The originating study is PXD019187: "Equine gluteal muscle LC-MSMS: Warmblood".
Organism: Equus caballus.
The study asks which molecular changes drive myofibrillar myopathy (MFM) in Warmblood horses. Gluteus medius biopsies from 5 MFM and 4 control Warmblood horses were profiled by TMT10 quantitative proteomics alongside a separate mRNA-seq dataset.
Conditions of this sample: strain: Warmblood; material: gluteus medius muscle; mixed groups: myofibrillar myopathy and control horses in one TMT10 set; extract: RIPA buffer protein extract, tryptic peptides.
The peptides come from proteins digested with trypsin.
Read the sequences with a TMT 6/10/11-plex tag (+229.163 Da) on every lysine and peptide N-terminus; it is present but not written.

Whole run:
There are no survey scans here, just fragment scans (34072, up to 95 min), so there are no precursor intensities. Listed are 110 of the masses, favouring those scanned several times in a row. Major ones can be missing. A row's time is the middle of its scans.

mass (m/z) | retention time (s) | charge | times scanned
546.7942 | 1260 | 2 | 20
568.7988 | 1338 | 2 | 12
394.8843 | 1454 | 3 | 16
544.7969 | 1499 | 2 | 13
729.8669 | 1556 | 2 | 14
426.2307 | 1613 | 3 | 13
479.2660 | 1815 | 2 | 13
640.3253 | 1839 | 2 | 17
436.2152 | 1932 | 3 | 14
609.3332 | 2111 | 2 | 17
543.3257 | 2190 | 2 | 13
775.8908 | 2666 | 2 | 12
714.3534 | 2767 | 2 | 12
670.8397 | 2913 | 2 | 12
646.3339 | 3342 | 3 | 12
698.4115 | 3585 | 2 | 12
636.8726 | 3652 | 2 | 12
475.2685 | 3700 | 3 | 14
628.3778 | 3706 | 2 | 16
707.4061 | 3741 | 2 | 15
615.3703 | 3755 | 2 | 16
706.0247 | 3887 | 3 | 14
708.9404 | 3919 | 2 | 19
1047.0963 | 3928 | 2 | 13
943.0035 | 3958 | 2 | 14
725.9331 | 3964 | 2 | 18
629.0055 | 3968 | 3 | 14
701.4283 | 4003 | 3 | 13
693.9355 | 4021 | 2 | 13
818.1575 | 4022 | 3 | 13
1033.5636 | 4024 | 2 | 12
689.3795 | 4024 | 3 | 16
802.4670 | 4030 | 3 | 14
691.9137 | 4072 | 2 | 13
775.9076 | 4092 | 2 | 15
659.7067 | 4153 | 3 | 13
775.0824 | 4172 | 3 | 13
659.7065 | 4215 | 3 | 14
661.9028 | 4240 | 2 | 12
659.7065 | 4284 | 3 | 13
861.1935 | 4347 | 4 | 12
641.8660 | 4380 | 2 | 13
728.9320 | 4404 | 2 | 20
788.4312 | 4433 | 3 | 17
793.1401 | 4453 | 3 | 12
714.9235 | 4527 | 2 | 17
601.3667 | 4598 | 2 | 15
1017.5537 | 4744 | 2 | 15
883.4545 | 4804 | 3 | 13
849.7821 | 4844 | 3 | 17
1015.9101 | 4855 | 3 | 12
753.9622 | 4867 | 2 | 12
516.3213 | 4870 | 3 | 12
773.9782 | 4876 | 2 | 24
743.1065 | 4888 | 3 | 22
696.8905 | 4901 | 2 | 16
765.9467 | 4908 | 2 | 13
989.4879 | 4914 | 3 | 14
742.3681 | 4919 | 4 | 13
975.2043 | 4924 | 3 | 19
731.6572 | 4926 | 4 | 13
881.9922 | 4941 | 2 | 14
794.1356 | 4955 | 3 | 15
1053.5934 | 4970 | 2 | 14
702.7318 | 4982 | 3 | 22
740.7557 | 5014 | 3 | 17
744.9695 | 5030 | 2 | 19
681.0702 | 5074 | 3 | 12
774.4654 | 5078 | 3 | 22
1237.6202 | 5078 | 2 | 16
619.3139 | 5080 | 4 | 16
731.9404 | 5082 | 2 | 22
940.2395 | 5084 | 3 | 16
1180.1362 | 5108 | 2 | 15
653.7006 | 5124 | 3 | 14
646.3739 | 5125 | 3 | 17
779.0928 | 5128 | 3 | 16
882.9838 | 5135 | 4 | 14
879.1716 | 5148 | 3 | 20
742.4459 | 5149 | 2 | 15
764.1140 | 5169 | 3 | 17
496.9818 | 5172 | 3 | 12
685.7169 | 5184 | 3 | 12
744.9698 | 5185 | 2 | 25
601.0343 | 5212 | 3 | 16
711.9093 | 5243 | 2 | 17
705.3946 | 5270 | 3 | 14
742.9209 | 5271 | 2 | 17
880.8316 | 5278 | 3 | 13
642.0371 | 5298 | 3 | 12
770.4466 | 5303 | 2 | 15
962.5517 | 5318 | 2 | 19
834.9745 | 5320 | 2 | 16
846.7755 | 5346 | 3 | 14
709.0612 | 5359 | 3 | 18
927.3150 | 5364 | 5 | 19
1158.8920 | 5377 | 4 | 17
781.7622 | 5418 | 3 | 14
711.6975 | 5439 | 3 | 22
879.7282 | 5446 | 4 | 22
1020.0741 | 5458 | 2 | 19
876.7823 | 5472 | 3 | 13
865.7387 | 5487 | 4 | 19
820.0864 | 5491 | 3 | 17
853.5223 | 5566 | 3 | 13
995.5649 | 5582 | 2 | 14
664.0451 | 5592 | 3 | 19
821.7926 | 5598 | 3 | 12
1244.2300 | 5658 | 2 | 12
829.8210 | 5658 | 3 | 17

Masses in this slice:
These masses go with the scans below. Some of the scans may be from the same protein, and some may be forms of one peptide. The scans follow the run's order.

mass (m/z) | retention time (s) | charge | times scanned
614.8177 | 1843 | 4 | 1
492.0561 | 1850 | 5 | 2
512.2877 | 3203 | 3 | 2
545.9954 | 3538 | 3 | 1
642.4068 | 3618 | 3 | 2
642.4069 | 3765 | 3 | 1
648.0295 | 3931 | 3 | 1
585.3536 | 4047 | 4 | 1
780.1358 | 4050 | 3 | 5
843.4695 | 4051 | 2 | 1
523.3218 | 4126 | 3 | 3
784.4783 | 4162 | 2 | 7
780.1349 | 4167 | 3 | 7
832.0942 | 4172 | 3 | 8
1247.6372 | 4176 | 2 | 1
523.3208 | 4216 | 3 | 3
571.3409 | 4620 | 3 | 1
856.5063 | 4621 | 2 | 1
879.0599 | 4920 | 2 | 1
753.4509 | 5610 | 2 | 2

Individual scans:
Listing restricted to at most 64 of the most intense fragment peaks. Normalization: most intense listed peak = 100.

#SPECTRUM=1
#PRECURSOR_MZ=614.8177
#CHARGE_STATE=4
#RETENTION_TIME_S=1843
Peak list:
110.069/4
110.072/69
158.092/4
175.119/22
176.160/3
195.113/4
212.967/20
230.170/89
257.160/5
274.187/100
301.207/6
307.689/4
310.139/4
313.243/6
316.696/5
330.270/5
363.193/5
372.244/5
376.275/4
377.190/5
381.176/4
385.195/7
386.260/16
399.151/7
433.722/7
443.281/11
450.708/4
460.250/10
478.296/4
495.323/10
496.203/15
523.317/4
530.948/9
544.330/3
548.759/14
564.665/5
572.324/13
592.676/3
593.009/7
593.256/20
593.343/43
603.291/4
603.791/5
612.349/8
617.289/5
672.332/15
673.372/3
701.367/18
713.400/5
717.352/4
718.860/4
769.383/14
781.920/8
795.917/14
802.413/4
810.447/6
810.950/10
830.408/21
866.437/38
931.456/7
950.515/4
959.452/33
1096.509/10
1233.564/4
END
Sequences that fit:
1. AAAEEEEHHKPPPDADVR	99%
Annotation:
110.072	imm(H)
158.092	y(1)-17
175.119	y(1)
195.113	y(3)^2
230.170	cleaved tag
257.160	y(2)-17
274.187	y(2)
301.207	b(1)
310.139	internal PPD
372.244	b(2)
381.176	internal PPDA
385.195	y(7)^2
399.151	internal PDAD
433.722	y(8)^2
443.281	b(3)
460.250	y(4)
495.323	internal HK
496.203	internal PPDAD
530.948	b(10)^3
544.330	a(4)
548.759	b(8)^2
572.324	b(4)
593.256	internal PPPDAD
612.349	y(9)^2
617.289	b(9)^2
672.332	y(6)
673.372	a(5)
701.367	b(5)
769.383	y(7)
795.917	b(10)^2
802.413	a(6)
830.408	b(6)
866.437	y(8)
931.456	a(7)
959.452	b(7)
1096.509	b(8)
1233.564	b(9)

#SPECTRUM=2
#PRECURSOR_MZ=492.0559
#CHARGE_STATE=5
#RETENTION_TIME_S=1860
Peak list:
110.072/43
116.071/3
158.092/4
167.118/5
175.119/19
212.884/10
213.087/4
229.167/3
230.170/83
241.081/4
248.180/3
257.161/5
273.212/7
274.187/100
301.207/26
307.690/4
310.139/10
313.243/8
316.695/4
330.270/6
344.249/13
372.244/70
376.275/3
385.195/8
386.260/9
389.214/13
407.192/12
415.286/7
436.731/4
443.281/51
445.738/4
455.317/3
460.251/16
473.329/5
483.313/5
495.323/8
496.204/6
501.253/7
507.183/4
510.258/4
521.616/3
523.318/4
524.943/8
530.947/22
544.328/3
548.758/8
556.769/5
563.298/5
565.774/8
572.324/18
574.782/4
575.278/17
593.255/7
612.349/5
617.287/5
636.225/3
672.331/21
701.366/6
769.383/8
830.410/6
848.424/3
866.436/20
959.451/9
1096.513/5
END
Same neutral mass as scan 1, at another charge and at about the same time. The peaks in common include scan 1's y(1), y(2), y(4), y(6), y(7), y(7)^2, y(8) and y(9)^2.
Sequences that fit:
1. AAAEEEEHHKPPPDADVR	99%
Annotation:
110.072	imm(H)
158.092	y(1)-17
175.119	y(1)
213.087	internal PD
230.170	cleaved tag
257.161	y(2)-17
273.212	a(1)
274.187	y(2)
301.207	b(1)
310.139	internal PPD
344.249	a(2)
372.244	b(2)
385.195	y(7)^2
389.214	y(3)
407.192	internal PPPD
415.286	a(3)
443.281	b(3)
455.317	internal KP
460.251	y(4)
495.323	internal HK
496.204	internal PPDAD
530.947	b(10)^3
544.328	a(4)
548.758	b(8)^2
563.298	b(11)^3
572.324	b(4)
575.278	y(5)
593.255	internal PPPDAD
612.349	y(9)^2
617.287	b(9)^2
672.331	y(6)
701.366	b(5)
769.383	y(7)
830.410	b(6)
848.424	y(8)-18
866.436	y(8)
959.451	b(7)
1096.513	b(8)

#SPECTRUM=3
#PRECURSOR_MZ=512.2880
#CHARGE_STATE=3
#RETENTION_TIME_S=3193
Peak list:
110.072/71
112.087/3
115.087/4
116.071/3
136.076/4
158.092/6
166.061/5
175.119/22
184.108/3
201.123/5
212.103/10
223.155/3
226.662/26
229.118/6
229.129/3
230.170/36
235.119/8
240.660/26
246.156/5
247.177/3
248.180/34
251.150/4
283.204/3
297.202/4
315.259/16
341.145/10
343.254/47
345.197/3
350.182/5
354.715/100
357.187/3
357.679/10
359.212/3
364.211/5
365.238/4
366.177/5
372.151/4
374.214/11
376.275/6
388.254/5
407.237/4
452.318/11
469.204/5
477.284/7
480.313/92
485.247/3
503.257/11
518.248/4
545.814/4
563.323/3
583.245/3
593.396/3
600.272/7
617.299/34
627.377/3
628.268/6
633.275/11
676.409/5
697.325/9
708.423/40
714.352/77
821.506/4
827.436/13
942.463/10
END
Sequences that fit:
1. IHIDLPNEQAR	99%
Annotation:
110.072	imm(H)
112.087	imm(R-17)
158.092	y(1)-17
175.119	y(1)
184.108	internal PN-28
201.123	internal ID-28
212.103	internal PN
223.155	internal HI-28
229.118	internal ID
229.129	y(2)-17
230.170	cleaved tag
240.660	b(2)^2
246.156	y(2)
251.150	internal HI
297.202	b(3)^2
315.259	a(1)
341.145	internal PNE
343.254	b(1)
354.715	b(4)^2
357.187	y(3)-17
357.679	y(6)^2
366.177	internal HID
372.151	internal NEQ
374.214	y(3)
452.318	a(2)
469.204	internal PNEQ
480.313	b(2)
485.247	y(4)-18
503.257	y(4)
593.396	b(3)
600.272	y(5)-17
617.299	y(5)
697.325	y(6)-17
708.423	b(4)
714.352	y(6)
821.506	b(5)
827.436	y(7)
942.463	y(8)

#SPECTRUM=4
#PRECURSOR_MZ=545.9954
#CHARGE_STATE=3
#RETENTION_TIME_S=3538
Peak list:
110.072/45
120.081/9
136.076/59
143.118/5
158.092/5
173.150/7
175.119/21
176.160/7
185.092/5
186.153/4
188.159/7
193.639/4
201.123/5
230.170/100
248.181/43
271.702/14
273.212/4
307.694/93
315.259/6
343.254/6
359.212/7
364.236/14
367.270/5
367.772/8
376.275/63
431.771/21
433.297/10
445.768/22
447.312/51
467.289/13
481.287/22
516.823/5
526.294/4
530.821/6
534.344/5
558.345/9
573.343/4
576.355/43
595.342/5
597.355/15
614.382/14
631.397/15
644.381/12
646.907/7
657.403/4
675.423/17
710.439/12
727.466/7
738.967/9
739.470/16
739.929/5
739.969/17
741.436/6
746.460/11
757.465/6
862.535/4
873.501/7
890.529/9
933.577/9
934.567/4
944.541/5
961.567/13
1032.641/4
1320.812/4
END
Sequences that fit:
1. RLDLYAVEAK	99%
Annotation:
136.076	imm(Y)
193.639	b(1)^2
230.170	cleaved tag
307.694	b(3)^2
364.236	b(4)^2
376.275	y(1)
445.768	b(5)^2
447.312	y(2)
481.287	b(6)^2
530.821	b(7)^2
558.345	y(3)-18
576.355	y(3)
595.342	b(8)^2
597.355	b(3)-17
614.382	b(3)
675.423	y(4)
710.439	b(4)-17
727.466	b(4)
746.460	y(5)
862.535	a(5)
873.501	b(5)-17
890.529	b(5)
933.577	a(6)
944.541	b(6)-17
961.567	b(6)

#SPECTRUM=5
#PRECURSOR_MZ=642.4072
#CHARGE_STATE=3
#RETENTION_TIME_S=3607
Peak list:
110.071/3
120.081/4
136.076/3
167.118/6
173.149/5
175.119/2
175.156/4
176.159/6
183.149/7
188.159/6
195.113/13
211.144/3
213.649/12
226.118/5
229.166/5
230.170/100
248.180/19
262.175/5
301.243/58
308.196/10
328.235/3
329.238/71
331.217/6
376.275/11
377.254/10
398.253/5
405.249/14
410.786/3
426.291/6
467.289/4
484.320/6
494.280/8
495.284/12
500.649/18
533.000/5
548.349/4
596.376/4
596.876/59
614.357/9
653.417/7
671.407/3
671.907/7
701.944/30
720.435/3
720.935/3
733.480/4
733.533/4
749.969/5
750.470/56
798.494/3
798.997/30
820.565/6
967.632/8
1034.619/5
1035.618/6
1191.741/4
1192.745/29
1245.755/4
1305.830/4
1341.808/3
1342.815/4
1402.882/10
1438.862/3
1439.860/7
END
Sequences that fit:
1. VPPPLPQFSKK	99%
Annotation:
120.081	imm(F)
167.118	internal PP-28
183.149	internal PL-28
195.113	internal PP
211.144	internal PL
226.118	internal PQ
230.170	cleaved tag
301.243	a(1)
308.196	internal PPL
329.238	b(1)
376.275	y(1)
405.249	internal PPPL
410.786	y(3)^2
426.291	b(2)
484.320	y(4)^2
500.649	y(9)^3
533.000	y(10)^3
548.349	y(5)^2
596.876	y(6)^2
653.417	y(7)^2
701.944	y(8)^2
733.480	b(5)
733.533	y(2)
750.470	y(9)^2
798.997	y(10)^2
820.565	y(3)
967.632	y(4)
1192.745	y(6)
1305.830	y(7)
1402.882	y(8)

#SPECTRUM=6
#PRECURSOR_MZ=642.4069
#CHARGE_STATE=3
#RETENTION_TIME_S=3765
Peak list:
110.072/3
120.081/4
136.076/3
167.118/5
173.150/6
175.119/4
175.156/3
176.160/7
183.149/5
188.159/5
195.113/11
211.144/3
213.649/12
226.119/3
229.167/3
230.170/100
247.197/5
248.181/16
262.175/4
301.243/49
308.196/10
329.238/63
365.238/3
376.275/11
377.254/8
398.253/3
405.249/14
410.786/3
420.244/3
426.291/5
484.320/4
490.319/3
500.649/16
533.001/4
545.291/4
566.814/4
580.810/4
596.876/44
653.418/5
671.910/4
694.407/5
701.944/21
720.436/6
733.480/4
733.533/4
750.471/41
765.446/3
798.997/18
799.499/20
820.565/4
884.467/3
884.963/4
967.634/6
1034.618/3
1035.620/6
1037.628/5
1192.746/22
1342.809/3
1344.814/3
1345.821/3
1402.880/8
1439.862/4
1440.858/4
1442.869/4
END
The same precursor as scan 5, but 3 min later. Recurring here: scan 5's y(6)^2, y(7)^2, y(8), y(8)^2, y(9)^2, y(9)^3, y(10)^2 and y(10)^3.
Sequences that fit:
1. VPPPLPQFSKK	99%
Annotation:
120.081	imm(F)
167.118	internal PP-28
183.149	internal PL-28
195.113	internal PP
211.144	internal PL
226.119	internal PQ
230.170	cleaved tag
301.243	a(1)
308.196	internal PPL
329.238	b(1)
376.275	y(1)
405.249	internal PPPL
410.786	y(3)^2
426.291	b(2)
484.320	y(4)^2
500.649	y(9)^3
533.001	y(10)^3
596.876	y(6)^2
653.418	y(7)^2
701.944	y(8)^2
733.480	b(5)
733.533	y(2)
750.471	y(9)^2
798.997	y(10)^2
799.499	y(10)^2 13C
820.565	y(3)
967.634	y(4)
1192.746	y(6)
1402.880	y(8)

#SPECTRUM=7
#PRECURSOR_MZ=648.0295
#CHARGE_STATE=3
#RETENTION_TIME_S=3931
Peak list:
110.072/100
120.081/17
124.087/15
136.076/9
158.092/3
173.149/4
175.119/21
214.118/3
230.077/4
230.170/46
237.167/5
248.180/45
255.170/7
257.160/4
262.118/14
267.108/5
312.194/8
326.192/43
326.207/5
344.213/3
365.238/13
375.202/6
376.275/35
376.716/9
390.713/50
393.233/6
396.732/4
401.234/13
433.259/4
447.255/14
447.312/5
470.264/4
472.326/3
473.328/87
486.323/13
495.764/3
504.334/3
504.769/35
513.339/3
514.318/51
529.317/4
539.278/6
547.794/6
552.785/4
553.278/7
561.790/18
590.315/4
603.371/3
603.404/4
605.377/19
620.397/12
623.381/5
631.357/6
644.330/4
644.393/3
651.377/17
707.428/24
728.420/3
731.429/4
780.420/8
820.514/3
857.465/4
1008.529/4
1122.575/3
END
Sequences that fit:
1. NGIHELDNISFPK	99%
Annotation:
110.072	imm(H)
120.081	imm(F)
230.077	internal DN
230.170	cleaved tag
237.167	y(2)^2
267.108	internal HE
326.192	b(4)^2
344.213	b(1)
376.275	y(1)
390.713	b(5)^2
401.234	b(2)
447.255	b(6)^2
473.328	y(2)
486.323	a(3)
495.764	b(7)-18^2
504.769	b(7)^2
514.318	b(3)
552.785	b(8)-18^2
553.278	b(8)-17^2
561.790	b(8)^2
603.371	y(3)-17
620.397	y(3)
623.381	a(4)
651.377	b(4)
707.428	y(4)
780.420	b(5)
820.514	y(5)
1008.529	b(7)
1122.575	b(8)

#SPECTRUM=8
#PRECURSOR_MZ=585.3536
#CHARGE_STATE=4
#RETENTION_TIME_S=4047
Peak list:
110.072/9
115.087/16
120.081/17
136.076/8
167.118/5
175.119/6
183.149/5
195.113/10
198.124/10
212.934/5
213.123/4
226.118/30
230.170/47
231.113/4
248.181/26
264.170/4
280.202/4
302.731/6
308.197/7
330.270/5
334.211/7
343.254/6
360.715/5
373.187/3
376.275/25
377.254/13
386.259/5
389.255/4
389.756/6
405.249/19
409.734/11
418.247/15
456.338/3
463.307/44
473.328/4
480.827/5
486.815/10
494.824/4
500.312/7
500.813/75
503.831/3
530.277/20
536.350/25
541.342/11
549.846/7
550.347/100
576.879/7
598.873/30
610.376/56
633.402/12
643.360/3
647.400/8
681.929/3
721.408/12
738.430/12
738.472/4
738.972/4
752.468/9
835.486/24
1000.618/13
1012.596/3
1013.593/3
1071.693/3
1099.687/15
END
Sequences that fit:
1. GQDIKVPPPLPQFSK	99%
Annotation:
120.081	imm(F)
167.118	internal PP-28
195.113	internal PP
198.124	internal PQ-28
226.118	internal PQ
230.170	cleaved tag
308.197	internal PPL
360.715	y(4)-18^2
373.187	internal PQF
376.275	y(1)
405.249	internal PPPL
409.734	y(5)-17^2
418.247	y(5)^2
463.307	y(2)
500.813	b(5)^2
530.277	b(3)
541.342	b(6)-18^2
550.347	b(6)^2
598.873	b(7)^2
610.376	y(3)
643.360	b(4)
647.400	b(8)^2
721.408	y(4)-17
738.430	y(4)
752.468	b(10)^2
835.486	y(5)
1000.618	b(5)
1071.693	a(6)
1099.687	b(6)

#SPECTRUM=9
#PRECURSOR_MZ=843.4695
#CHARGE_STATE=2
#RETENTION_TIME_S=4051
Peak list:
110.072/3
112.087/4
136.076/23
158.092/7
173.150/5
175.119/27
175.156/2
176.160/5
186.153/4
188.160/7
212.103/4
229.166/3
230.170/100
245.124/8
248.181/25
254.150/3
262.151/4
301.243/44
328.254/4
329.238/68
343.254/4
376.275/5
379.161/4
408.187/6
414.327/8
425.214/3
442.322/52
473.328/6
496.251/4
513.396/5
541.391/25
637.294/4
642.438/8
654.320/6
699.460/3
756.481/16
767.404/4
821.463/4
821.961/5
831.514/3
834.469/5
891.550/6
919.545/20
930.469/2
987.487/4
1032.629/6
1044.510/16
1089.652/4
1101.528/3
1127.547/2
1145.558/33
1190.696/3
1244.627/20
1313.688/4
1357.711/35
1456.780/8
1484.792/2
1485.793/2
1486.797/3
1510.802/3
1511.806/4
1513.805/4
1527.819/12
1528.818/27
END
Sequences that fit:
1. VLVTGGYIGTAYSR	99%
Annotation:
112.087	imm(R-17)
136.076	imm(Y)
158.092	y(1)-17
175.119	y(1)
230.170	cleaved tag
245.124	y(2)-17
262.151	y(2)
301.243	a(1)
329.238	b(1)
379.161	internal TGGY
408.187	y(3)-17
414.327	a(2)
425.214	y(3)
442.322	b(2)
496.251	y(4)
513.396	a(3)
541.391	b(3)
637.294	y(6)-17
642.438	b(4)
654.320	y(6)
699.460	b(5)
756.481	b(6)
767.404	y(7)
834.469	precursor-18^2
891.550	a(7)
919.545	b(7)
930.469	y(8)
987.487	y(9)
1032.629	b(8)
1044.510	y(10)
1089.652	b(9)
1127.547	y(11)-18
1145.558	y(11)
1190.696	b(10)
1244.627	y(12)
1357.711	y(13)

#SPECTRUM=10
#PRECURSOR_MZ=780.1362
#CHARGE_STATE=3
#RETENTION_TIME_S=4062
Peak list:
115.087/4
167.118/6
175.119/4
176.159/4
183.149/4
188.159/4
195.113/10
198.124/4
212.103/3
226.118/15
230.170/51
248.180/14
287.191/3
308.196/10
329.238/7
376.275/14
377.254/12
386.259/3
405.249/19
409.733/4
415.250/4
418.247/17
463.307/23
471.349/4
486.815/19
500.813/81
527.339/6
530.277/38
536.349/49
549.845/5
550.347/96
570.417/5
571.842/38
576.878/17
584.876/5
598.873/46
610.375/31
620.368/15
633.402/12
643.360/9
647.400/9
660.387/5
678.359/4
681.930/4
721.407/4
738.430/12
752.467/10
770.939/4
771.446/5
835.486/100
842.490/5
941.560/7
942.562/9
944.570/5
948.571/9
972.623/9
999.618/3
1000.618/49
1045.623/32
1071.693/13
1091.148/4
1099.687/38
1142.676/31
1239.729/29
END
Same neutral mass as scan 8, in a different charge state and at about the same time. Shared peaks include that scan's b(8)^2, b(10)^2, y(1), y(2), y(3), y(4), y(5) and y(5)^2.
Sequences that fit:
1. GQDIKVPPPLPQFSK	99%
Annotation:
167.118	internal PP-28
195.113	internal PP
198.124	internal PQ-28
226.118	internal PQ
230.170	cleaved tag
287.191	b(1)
308.196	internal PPL
376.275	y(1)
405.249	internal PPPL
409.733	y(5)-17^2
415.250	b(2)
418.247	y(5)^2
463.307	y(2)
471.349	internal IK
500.813	b(5)^2
530.277	b(3)
550.347	b(6)^2
570.417	internal IKV
571.842	y(8)^2
598.873	b(7)^2
610.375	y(3)
620.368	y(9)^2
643.360	b(4)
647.400	b(8)^2
721.407	y(4)-17
738.430	y(4)
752.467	b(10)^2
835.486	y(5)
948.571	y(6)
972.623	a(5)
1000.618	b(5)
1045.623	y(7)
1071.693	a(6)
1099.687	b(6)
1142.676	y(8)
1239.729	y(9)

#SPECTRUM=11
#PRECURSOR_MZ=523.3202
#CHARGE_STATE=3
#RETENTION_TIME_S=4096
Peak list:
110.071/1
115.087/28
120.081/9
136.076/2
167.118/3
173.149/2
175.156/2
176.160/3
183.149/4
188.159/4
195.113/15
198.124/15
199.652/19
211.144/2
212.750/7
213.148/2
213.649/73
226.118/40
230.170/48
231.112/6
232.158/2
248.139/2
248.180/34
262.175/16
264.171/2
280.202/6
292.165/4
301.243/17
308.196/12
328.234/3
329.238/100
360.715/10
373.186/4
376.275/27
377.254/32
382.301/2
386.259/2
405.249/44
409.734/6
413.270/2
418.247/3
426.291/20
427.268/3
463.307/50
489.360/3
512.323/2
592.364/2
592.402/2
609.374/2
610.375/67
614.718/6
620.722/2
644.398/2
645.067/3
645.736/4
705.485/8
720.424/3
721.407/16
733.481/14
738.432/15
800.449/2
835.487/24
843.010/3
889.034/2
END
Relative to scan 6, this peptide measures about 357.26 Da lighter. Recurring here: that scan's b(1), b(2), b(5) and y(1). Shifted by that mass, divided by the ion's charge: scan 6's y(3) to 463.307 (y(2) here), y(3)^2 to 232.158 (y(2)^2 here), y(4) to 610.375 (y(3) here), y(6) to 835.487 (y(5) here), y(6)^2 to 418.247 (y(5)^2 here).
Sequences that fit:
1. VPPPLPQFSK	99%
Annotation:
120.081	imm(F)
167.118	internal PP-28
183.149	internal PL-28
195.113	internal PP
198.124	internal PQ-28
211.144	internal PL
226.118	internal PQ
230.170	cleaved tag
232.158	y(2)^2
292.165	internal PPP
301.243	a(1)
308.196	internal PPL
329.238	b(1)
360.715	y(4)-18^2
373.186	internal PQF
376.275	y(1)
405.249	internal PPPL
409.734	y(5)-17^2
418.247	y(5)^2
426.291	b(2)
463.307	y(2)
592.364	y(3)-18
610.375	y(3)
705.485	a(5)
720.424	y(4)-18
721.407	y(4)-17
733.481	b(5)
738.432	y(4)
835.487	y(5)

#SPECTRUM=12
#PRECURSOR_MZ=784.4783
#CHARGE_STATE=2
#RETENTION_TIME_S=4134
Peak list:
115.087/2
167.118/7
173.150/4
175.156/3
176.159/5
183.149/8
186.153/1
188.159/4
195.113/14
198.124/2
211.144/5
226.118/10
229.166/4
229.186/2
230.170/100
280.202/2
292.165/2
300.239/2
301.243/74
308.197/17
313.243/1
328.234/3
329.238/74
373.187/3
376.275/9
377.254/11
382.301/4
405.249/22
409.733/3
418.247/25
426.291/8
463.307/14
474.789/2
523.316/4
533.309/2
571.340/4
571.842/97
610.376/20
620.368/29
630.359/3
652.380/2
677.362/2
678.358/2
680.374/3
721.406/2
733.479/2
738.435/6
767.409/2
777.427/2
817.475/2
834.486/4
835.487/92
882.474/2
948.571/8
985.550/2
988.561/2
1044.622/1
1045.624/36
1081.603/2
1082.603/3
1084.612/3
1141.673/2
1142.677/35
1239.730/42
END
Same neutral mass as scan 11, at another charge. Recurring here: scan 11's b(2), b(5), y(1), y(2), y(3), y(4), y(5) and y(5)^2.
Sequences that fit:
1. VPPPLPQFSK	99%
Annotation:
167.118	internal PP-28
183.149	internal PL-28
195.113	internal PP
198.124	internal PQ-28
211.144	internal PL
226.118	internal PQ
230.170	cleaved tag
292.165	internal PPP
301.243	a(1)
308.197	internal PPL
329.238	b(1)
373.187	internal PQF
376.275	y(1)
405.249	internal PPPL
409.733	y(5)-17^2
418.247	y(5)^2
426.291	b(2)
463.307	y(2)
474.789	y(6)^2
523.316	y(7)^2
533.309	internal PPLPQ
571.842	y(8)^2
610.376	y(3)
620.368	y(9)^2
630.359	internal PPPLPQ
680.374	internal PPLPQF
721.406	y(4)-17
733.479	b(5)
738.435	y(4)
817.475	y(5)-18
835.487	y(5)
948.571	y(6)
1045.624	y(7)
1142.677	y(8)
1239.730	y(9)

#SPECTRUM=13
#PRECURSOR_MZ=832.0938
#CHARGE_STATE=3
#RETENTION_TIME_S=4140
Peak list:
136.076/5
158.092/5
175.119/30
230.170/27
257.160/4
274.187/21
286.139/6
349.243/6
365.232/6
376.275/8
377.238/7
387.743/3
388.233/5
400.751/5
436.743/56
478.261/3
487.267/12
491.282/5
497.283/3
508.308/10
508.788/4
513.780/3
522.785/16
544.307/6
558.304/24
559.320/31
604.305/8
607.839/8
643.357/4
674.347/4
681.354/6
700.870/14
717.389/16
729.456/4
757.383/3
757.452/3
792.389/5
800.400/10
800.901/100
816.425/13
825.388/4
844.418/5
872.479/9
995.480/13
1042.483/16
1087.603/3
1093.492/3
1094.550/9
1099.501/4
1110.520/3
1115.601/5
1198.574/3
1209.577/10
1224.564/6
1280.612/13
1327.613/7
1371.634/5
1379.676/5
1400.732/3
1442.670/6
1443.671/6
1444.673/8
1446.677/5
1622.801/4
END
Sequences that fit:
1. RGTGGVDTAAVADVYDISNIDR	99%
Annotation:
136.076	imm(Y)
158.092	y(1)-17
175.119	y(1)
230.170	cleaved tag
286.139	internal VAD
436.743	b(7)^2
478.261	b(8)-18^2
487.267	b(8)^2
513.780	b(9)-18^2
522.785	b(9)^2
558.304	b(10)^2
604.305	y(5)
607.839	b(11)^2
643.357	b(12)^2
700.870	b(13)^2
717.389	y(6)
729.456	a(6)
757.452	b(6)
872.479	b(7)
995.480	y(8)
1087.603	a(10)
1094.550	y(9)
1115.601	b(10)
1209.577	y(10)
1280.612	y(11)
1379.676	y(12)
1400.732	b(13)
1622.801	y(15)

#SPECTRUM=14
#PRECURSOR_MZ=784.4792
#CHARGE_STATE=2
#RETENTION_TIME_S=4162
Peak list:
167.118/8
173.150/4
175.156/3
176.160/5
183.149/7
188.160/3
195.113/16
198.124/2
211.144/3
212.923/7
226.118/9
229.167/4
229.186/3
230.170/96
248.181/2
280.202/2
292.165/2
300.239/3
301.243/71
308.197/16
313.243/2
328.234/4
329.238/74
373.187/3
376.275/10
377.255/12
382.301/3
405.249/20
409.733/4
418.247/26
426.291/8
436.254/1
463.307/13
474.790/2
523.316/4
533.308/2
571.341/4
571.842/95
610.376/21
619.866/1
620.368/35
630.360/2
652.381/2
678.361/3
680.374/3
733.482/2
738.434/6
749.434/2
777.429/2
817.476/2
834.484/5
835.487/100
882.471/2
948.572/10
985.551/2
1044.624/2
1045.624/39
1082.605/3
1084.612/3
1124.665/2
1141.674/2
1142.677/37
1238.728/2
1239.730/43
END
The same precursor as scan 12 and at about the same time. The peaks in common include scan 12's y(6), y(6)^2, y(7), y(7)^2, y(8), y(8)^2, y(9) and y(9)^2.
Sequences that fit:
1. VPPPLPQFSK	99%
Annotation:
167.118	internal PP-28
183.149	internal PL-28
195.113	internal PP
198.124	internal PQ-28
211.144	internal PL
226.118	internal PQ
230.170	cleaved tag
292.165	internal PPP
301.243	a(1)
308.197	internal PPL
329.238	b(1)
373.187	internal PQF
376.275	y(1)
405.249	internal PPPL
409.733	y(5)-17^2
418.247	y(5)^2
426.291	b(2)
436.254	internal PLPQ
463.307	y(2)
474.790	y(6)^2
523.316	y(7)^2
533.308	internal PPLPQ
571.842	y(8)^2
610.376	y(3)
620.368	y(9)^2
630.360	internal PPPLPQ
680.374	internal PPLPQF
733.482	b(5)
738.434	y(4)
817.476	y(5)-18
835.487	y(5)
948.572	y(6)
1045.624	y(7)
1124.665	y(8)-18
1142.677	y(8)
1239.730	y(9)

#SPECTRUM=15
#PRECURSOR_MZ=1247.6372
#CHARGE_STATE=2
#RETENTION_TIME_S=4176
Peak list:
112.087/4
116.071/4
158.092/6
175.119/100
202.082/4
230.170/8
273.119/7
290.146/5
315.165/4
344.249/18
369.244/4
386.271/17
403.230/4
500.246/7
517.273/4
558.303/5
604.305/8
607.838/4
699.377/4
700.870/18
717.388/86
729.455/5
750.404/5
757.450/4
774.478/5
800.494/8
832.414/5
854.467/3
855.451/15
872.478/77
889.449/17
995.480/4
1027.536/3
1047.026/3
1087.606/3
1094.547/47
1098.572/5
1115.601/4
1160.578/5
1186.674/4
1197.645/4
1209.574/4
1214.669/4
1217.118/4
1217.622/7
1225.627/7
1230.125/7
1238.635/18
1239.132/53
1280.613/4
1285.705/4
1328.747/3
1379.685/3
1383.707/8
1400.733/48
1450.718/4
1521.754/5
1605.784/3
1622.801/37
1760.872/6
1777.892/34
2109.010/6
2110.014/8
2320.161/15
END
The same neutral mass as scan 13, in a different charge state. The peaks in common include scan 13's y(5), y(6), y(8), y(9), y(10), y(11), y(12) and y(15).
Sequences that fit:
1. RGTGGVDTAAVADVYDISNIDR	99%
Annotation:
112.087	imm(R-17)
158.092	y(1)-17
175.119	y(1)
202.082	internal SN
230.170	cleaved tag
273.119	y(2)-17
290.146	y(2)
315.165	internal ISN
386.271	b(1)
403.230	y(3)
500.246	y(4)-17
517.273	y(4)
604.305	y(5)
607.838	b(11)^2
699.377	y(6)-18
700.870	b(13)^2
717.388	y(6)
729.455	a(6)
750.404	b(14)^2
757.450	b(6)
832.414	y(7)
854.467	b(7)-18
855.451	b(7)-17
872.478	b(7)
889.449	b(16)^2
995.480	y(8)
1027.536	b(9)-17
1087.606	a(10)
1094.547	y(9)
1098.572	b(10)-17
1115.601	b(10)
1160.578	b(21)^2
1186.674	a(11)
1197.645	b(11)-17
1209.574	y(10)
1214.669	b(11)
1238.635	precursor-18^2
1239.132	precursor-17^2
1280.613	y(11)
1285.705	b(12)
1379.685	y(12)
1383.707	b(13)-17
1400.733	b(13)
1450.718	y(13)
1521.754	y(14)
1605.784	y(15)-17
1622.801	y(15)
1760.872	b(16)-17
1777.892	b(16)
2109.010	y(21)
2110.014	y(21) 13C
2320.161	b(21)

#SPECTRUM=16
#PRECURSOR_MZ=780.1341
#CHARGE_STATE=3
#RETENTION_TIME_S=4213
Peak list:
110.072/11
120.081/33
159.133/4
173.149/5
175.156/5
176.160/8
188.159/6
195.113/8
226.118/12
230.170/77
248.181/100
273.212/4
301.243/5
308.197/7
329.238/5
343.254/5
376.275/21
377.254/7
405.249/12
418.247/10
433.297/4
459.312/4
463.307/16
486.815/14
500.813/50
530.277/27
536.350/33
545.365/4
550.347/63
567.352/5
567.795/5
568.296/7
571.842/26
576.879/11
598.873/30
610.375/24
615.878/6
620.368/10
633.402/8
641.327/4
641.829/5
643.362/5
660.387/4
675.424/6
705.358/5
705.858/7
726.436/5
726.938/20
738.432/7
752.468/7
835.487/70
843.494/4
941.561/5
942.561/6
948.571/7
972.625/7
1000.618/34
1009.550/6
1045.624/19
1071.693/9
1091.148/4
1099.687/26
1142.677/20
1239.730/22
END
The same neutral mass as scan 8, at another charge, but 3 min later. The peaks in common include that scan's b(7)^2, b(10)^2, y(1), y(2), y(3), y(4), y(5) and y(5)^2.
Sequences that fit:
1. GQDIKVPPPLPQFSK	99%
Annotation:
120.081	imm(F)
195.113	internal PP
226.118	internal PQ
230.170	cleaved tag
308.197	internal PPL
376.275	y(1)
405.249	internal PPPL
418.247	y(5)^2
463.307	y(2)
500.813	b(5)^2
530.277	b(3)
550.347	b(6)^2
571.842	y(8)^2
598.873	b(7)^2
610.375	y(3)
620.368	y(9)^2
643.362	b(4)
738.432	y(4)
752.468	b(10)^2
835.487	y(5)
948.571	y(6)
972.625	a(5)
1000.618	b(5)
1045.624	y(7)
1071.693	a(6)
1099.687	b(6)
1142.677	y(8)
1239.730	y(9)

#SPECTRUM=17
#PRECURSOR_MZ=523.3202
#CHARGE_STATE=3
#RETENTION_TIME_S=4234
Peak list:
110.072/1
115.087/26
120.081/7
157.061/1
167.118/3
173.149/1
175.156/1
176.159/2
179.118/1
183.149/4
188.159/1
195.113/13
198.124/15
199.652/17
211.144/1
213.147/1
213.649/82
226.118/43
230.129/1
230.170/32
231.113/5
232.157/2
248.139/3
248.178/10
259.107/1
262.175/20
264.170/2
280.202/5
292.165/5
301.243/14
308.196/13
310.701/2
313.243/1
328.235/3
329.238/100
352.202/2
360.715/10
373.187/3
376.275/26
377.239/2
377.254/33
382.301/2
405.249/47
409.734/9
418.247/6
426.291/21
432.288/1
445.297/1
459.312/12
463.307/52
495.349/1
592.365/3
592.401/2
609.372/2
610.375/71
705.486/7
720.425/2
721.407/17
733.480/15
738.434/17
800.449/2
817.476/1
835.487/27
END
The same precursor as scan 11, but 2 min later. Recurring here: that scan's b(5), y(1), y(2), y(2)^2, y(3), y(4), y(5) and y(5)^2.
Sequences that fit:
1. VPPPLPQFSK	99%
Annotation:
120.081	imm(F)
167.118	internal PP-28
183.149	internal PL-28
195.113	internal PP
198.124	internal PQ-28
211.144	internal PL
226.118	internal PQ
230.170	cleaved tag
232.157	y(2)^2
292.165	internal PPP
301.243	a(1)
308.196	internal PPL
329.238	b(1)
360.715	y(4)-18^2
373.187	internal PQF
376.275	y(1)
405.249	internal PPPL
409.734	y(5)-17^2
418.247	y(5)^2
426.291	b(2)
445.297	y(2)-18
463.307	y(2)
495.349	a(3)
592.365	y(3)-18
610.375	y(3)
705.486	a(5)
720.425	y(4)-18
721.407	y(4)-17
733.480	b(5)
738.434	y(4)
817.476	y(5)-18
835.487	y(5)

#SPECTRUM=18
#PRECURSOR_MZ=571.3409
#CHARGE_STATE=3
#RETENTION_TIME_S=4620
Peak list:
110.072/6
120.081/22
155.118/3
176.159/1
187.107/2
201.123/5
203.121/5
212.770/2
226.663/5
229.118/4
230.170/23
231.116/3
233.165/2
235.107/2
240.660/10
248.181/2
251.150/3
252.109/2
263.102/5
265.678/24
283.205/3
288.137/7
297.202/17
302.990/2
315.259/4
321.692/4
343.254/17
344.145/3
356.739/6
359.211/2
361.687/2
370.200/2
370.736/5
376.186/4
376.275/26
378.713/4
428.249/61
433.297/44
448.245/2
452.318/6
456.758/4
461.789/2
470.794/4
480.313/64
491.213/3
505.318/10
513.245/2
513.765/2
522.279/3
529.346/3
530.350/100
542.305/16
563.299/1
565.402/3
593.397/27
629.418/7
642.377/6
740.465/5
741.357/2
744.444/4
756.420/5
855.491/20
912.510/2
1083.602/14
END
Sequences that fit:
1. LHLFDIDVPGK	99%
Annotation:
110.072	imm(H)
120.081	imm(F)
201.123	internal DI-28
229.118	internal DI
230.170	cleaved tag
235.107	internal FD-28
240.660	b(2)^2
251.150	internal HL
263.102	internal FD
265.678	y(3)^2
297.202	b(3)^2
315.259	a(1)
343.254	b(1)
344.145	internal DID
370.736	b(4)^2
376.186	internal LFD
376.275	y(1)
428.249	b(5)^2
433.297	y(2)
452.318	a(2)
480.313	b(2)
491.213	internal FDID
513.245	internal HLFD
530.350	y(3)
542.305	b(7)^2
565.402	a(3)
593.397	b(3)
629.418	y(4)
740.465	b(4)
744.444	y(5)
855.491	b(5)
1083.602	b(7)

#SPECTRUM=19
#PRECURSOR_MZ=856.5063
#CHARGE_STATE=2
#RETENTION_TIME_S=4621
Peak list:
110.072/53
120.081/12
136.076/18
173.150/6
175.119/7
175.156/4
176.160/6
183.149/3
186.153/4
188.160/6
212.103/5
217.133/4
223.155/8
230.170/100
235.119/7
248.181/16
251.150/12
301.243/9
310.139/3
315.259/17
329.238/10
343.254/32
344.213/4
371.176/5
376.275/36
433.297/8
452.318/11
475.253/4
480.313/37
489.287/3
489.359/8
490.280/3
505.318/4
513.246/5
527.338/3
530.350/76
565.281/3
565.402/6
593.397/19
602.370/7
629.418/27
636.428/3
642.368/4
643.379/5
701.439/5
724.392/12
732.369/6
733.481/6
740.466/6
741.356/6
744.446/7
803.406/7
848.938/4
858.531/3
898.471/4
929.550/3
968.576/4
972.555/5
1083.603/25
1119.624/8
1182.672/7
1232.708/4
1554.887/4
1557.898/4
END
Same neutral mass as scan 18, at another charge and at about the same time. The peaks in common include scan 18's b(3), b(4), b(7), y(1), y(2), y(3), y(4) and y(5).
Sequences that fit:
1. LHLFDIDVPGK	99%
Annotation:
110.072	imm(H)
120.081	imm(F)
223.155	internal HL-28
230.170	cleaved tag
251.150	internal HL
315.259	a(1)
343.254	b(1)
376.275	y(1)
433.297	y(2)
452.318	a(2)
480.313	b(2)
513.246	internal HLFD
530.350	y(3)
565.402	a(3)
593.397	b(3)
629.418	y(4)
740.466	b(4)
744.446	y(5)
968.576	b(6)
972.555	y(7)
1083.603	b(7)
1119.624	y(8)
1182.672	b(8)
1232.708	y(9)
Further peaks fit a co-eluting peptide: TTGIVLDSGDGVTHNVPIYEGYALPHAIMR (4+, m/z 857.20): y(1) 175.119, b(3) 489.287, y(4) 490.280, b(4) 602.370, b(5) 701.439, y(6) 724.392, b(7) 929.550

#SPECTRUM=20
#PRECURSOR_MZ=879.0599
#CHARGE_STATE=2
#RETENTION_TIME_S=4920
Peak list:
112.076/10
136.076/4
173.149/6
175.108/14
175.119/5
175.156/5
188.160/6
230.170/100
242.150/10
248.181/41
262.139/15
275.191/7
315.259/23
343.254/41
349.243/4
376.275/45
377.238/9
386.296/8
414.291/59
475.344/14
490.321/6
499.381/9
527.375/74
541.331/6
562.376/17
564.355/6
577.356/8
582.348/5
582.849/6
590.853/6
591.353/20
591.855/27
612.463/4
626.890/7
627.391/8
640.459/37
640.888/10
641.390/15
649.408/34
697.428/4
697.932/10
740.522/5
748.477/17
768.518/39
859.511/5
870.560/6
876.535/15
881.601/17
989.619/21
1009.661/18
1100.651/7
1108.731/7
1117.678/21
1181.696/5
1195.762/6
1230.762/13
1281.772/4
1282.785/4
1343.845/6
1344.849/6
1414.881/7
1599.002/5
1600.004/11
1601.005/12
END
Sequences that fit:
1. LALIQLQVSSVK	99%
Annotation:
230.170	cleaved tag
242.150	internal IQ
315.259	a(1)
343.254	b(1)
376.275	y(1)
386.296	a(2)
414.291	b(2)
475.344	y(2)
499.381	a(3)
527.375	b(3)
562.376	y(3)
612.463	a(4)
640.459	b(4)
649.408	y(4)
740.522	a(5)
748.477	y(5)
768.518	b(5)
859.511	y(6)-17
870.560	precursor-17^2
876.535	y(6)
881.601	b(6)
989.619	y(7)
1009.661	b(7)
1100.651	y(8)-17
1108.731	b(8)
1117.678	y(8)
1195.762	b(9)
1230.762	y(9)
1282.785	b(10)
1343.845	y(10)
1344.849	y(10) 13C
1414.881	y(11)

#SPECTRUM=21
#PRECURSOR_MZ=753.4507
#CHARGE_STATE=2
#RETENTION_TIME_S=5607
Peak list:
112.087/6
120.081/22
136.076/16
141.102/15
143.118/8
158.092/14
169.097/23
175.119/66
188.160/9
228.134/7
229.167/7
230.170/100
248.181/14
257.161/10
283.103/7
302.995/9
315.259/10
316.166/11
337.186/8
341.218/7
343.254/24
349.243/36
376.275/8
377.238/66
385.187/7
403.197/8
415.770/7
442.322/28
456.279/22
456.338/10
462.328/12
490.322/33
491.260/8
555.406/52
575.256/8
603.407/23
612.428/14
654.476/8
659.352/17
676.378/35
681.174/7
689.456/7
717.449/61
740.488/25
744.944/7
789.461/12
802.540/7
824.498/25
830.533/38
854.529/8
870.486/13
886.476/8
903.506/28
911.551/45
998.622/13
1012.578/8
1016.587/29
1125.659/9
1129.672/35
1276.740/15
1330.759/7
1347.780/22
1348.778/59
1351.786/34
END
Sequences that fit:
1. FILNLPAFSVR	99%
Annotation:
112.087	imm(R-17)
120.081	imm(F)
141.102	internal PA-28
158.092	y(1)-17
169.097	internal PA
175.119	y(1)
228.134	internal LN
230.170	cleaved tag
257.161	y(2)-17
316.166	internal PAF
341.218	internal ILN
349.243	a(1)
377.238	b(1)
403.197	internal PAFS
462.328	a(2)
490.322	b(2)
491.260	y(4)-17
603.407	b(3)
659.352	y(6)-17
676.378	y(6)
689.456	a(4)
717.449	b(4)
744.944	precursor-17^2
789.461	y(7)
802.540	a(5)
830.533	b(5)
886.476	y(8)-17
903.506	y(8)
998.622	b(7)
1016.587	y(9)
1129.672	y(10)

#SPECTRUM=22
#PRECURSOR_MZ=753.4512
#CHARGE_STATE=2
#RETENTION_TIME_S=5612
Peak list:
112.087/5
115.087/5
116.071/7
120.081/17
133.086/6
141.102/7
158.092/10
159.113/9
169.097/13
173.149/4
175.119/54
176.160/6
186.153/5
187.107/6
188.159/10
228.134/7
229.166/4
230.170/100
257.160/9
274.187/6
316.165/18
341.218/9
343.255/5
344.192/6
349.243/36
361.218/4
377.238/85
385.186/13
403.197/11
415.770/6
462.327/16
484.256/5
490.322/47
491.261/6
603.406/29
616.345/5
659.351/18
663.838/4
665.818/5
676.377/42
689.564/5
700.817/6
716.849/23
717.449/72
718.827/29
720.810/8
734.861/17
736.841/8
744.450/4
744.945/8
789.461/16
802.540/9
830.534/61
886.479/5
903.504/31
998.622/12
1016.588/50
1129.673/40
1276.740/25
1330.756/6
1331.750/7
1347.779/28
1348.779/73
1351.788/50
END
The same precursor as scan 21 and at about the same time. Recurring here: scan 21's b(5), b(7), y(1), y(6), y(7), y(8), y(9) and y(10).
Sequences that fit:
1. FILNLPAFSVR	99%
Annotation:
112.087	imm(R-17)
120.081	imm(F)
141.102	internal PA-28
158.092	y(1)-17
159.113	internal SV-28
169.097	internal PA
175.119	y(1)
187.107	internal SV
228.134	internal LN
230.170	cleaved tag
257.160	y(2)-17
274.187	y(2)
316.165	internal PAF
341.218	internal ILN
344.192	y(3)-17
349.243	a(1)
361.218	y(3)
377.238	b(1)
403.197	internal PAFS
462.327	a(2)
490.322	b(2)
491.261	y(4)-17
603.406	b(3)
659.351	y(6)-17
676.377	y(6)
717.449	b(4)
744.450	precursor-18^2
744.945	precursor-17^2
789.461	y(7)
802.540	a(5)
830.534	b(5)
886.479	y(8)-17
903.504	y(8)
998.622	b(7)
1016.588	y(9)
1129.673	y(10)

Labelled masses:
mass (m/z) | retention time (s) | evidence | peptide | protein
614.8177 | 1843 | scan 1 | AAAEEEEHHKPPPDADVR | SLC16A3
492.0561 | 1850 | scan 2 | AAAEEEEHHKPPPDADVR | SLC16A3
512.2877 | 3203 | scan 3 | IHIDLPNEQAR | PSMC6
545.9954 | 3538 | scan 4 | RLDLYAVEAK | NIT2
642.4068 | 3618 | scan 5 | VPPPLPQFSKK | CKMT2
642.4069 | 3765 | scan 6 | VPPPLPQFSKK | CKMT2
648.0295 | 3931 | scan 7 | NGIHELDNISFPK | PSMB2
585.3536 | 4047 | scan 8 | GQDIKVPPPLPQFSK | CKMT2
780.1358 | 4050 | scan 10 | GQDIKVPPPLPQFSK | CKMT2
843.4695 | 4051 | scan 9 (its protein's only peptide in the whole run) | VLVTGGYIGTAYSR | KLHL31 (rests on one peptide)
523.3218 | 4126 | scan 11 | VPPPLPQFSK | CKMT2
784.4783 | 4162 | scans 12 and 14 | VPPPLPQFSK | CKMT2
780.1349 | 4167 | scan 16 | GQDIKVPPPLPQFSK | CKMT2
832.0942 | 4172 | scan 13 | RGTGGVDTAAVADVYDISNIDR | CKMT2
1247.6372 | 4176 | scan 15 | RGTGGVDTAAVADVYDISNIDR | CKMT2
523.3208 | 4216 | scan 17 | VPPPLPQFSK | CKMT2
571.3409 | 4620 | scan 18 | LHLFDIDVPGK | NIT2
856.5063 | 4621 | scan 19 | LHLFDIDVPGK | NIT2
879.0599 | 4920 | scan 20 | LALIQLQVSSVK | NIT2
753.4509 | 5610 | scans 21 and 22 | FILNLPAFSVR | PSMB2

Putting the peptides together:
- Scans 4, 18, 19 and 20: 3 peptides of Omega-amidase NIT2 (NIT2, A0A9L0TJV1). These scans cover residues 28-39, 135-145 and 287-296 of its 298 residues.
- Scans 5, 6, 8, 10, 11, 12, 13, 14, 15, 16 and 17: 4 peptides of Creatine kinase S-type, mitochondrial (CKMT2, F6X8T2). These scans cover residues 502-523 and 552-567 of its 567 residues.
- Scans 7, 21 and 22: 2 peptides of Proteasome subunit beta (PSMB2, F6WL01). These scans cover residues 171-181 and 186-198 of its 201 residues.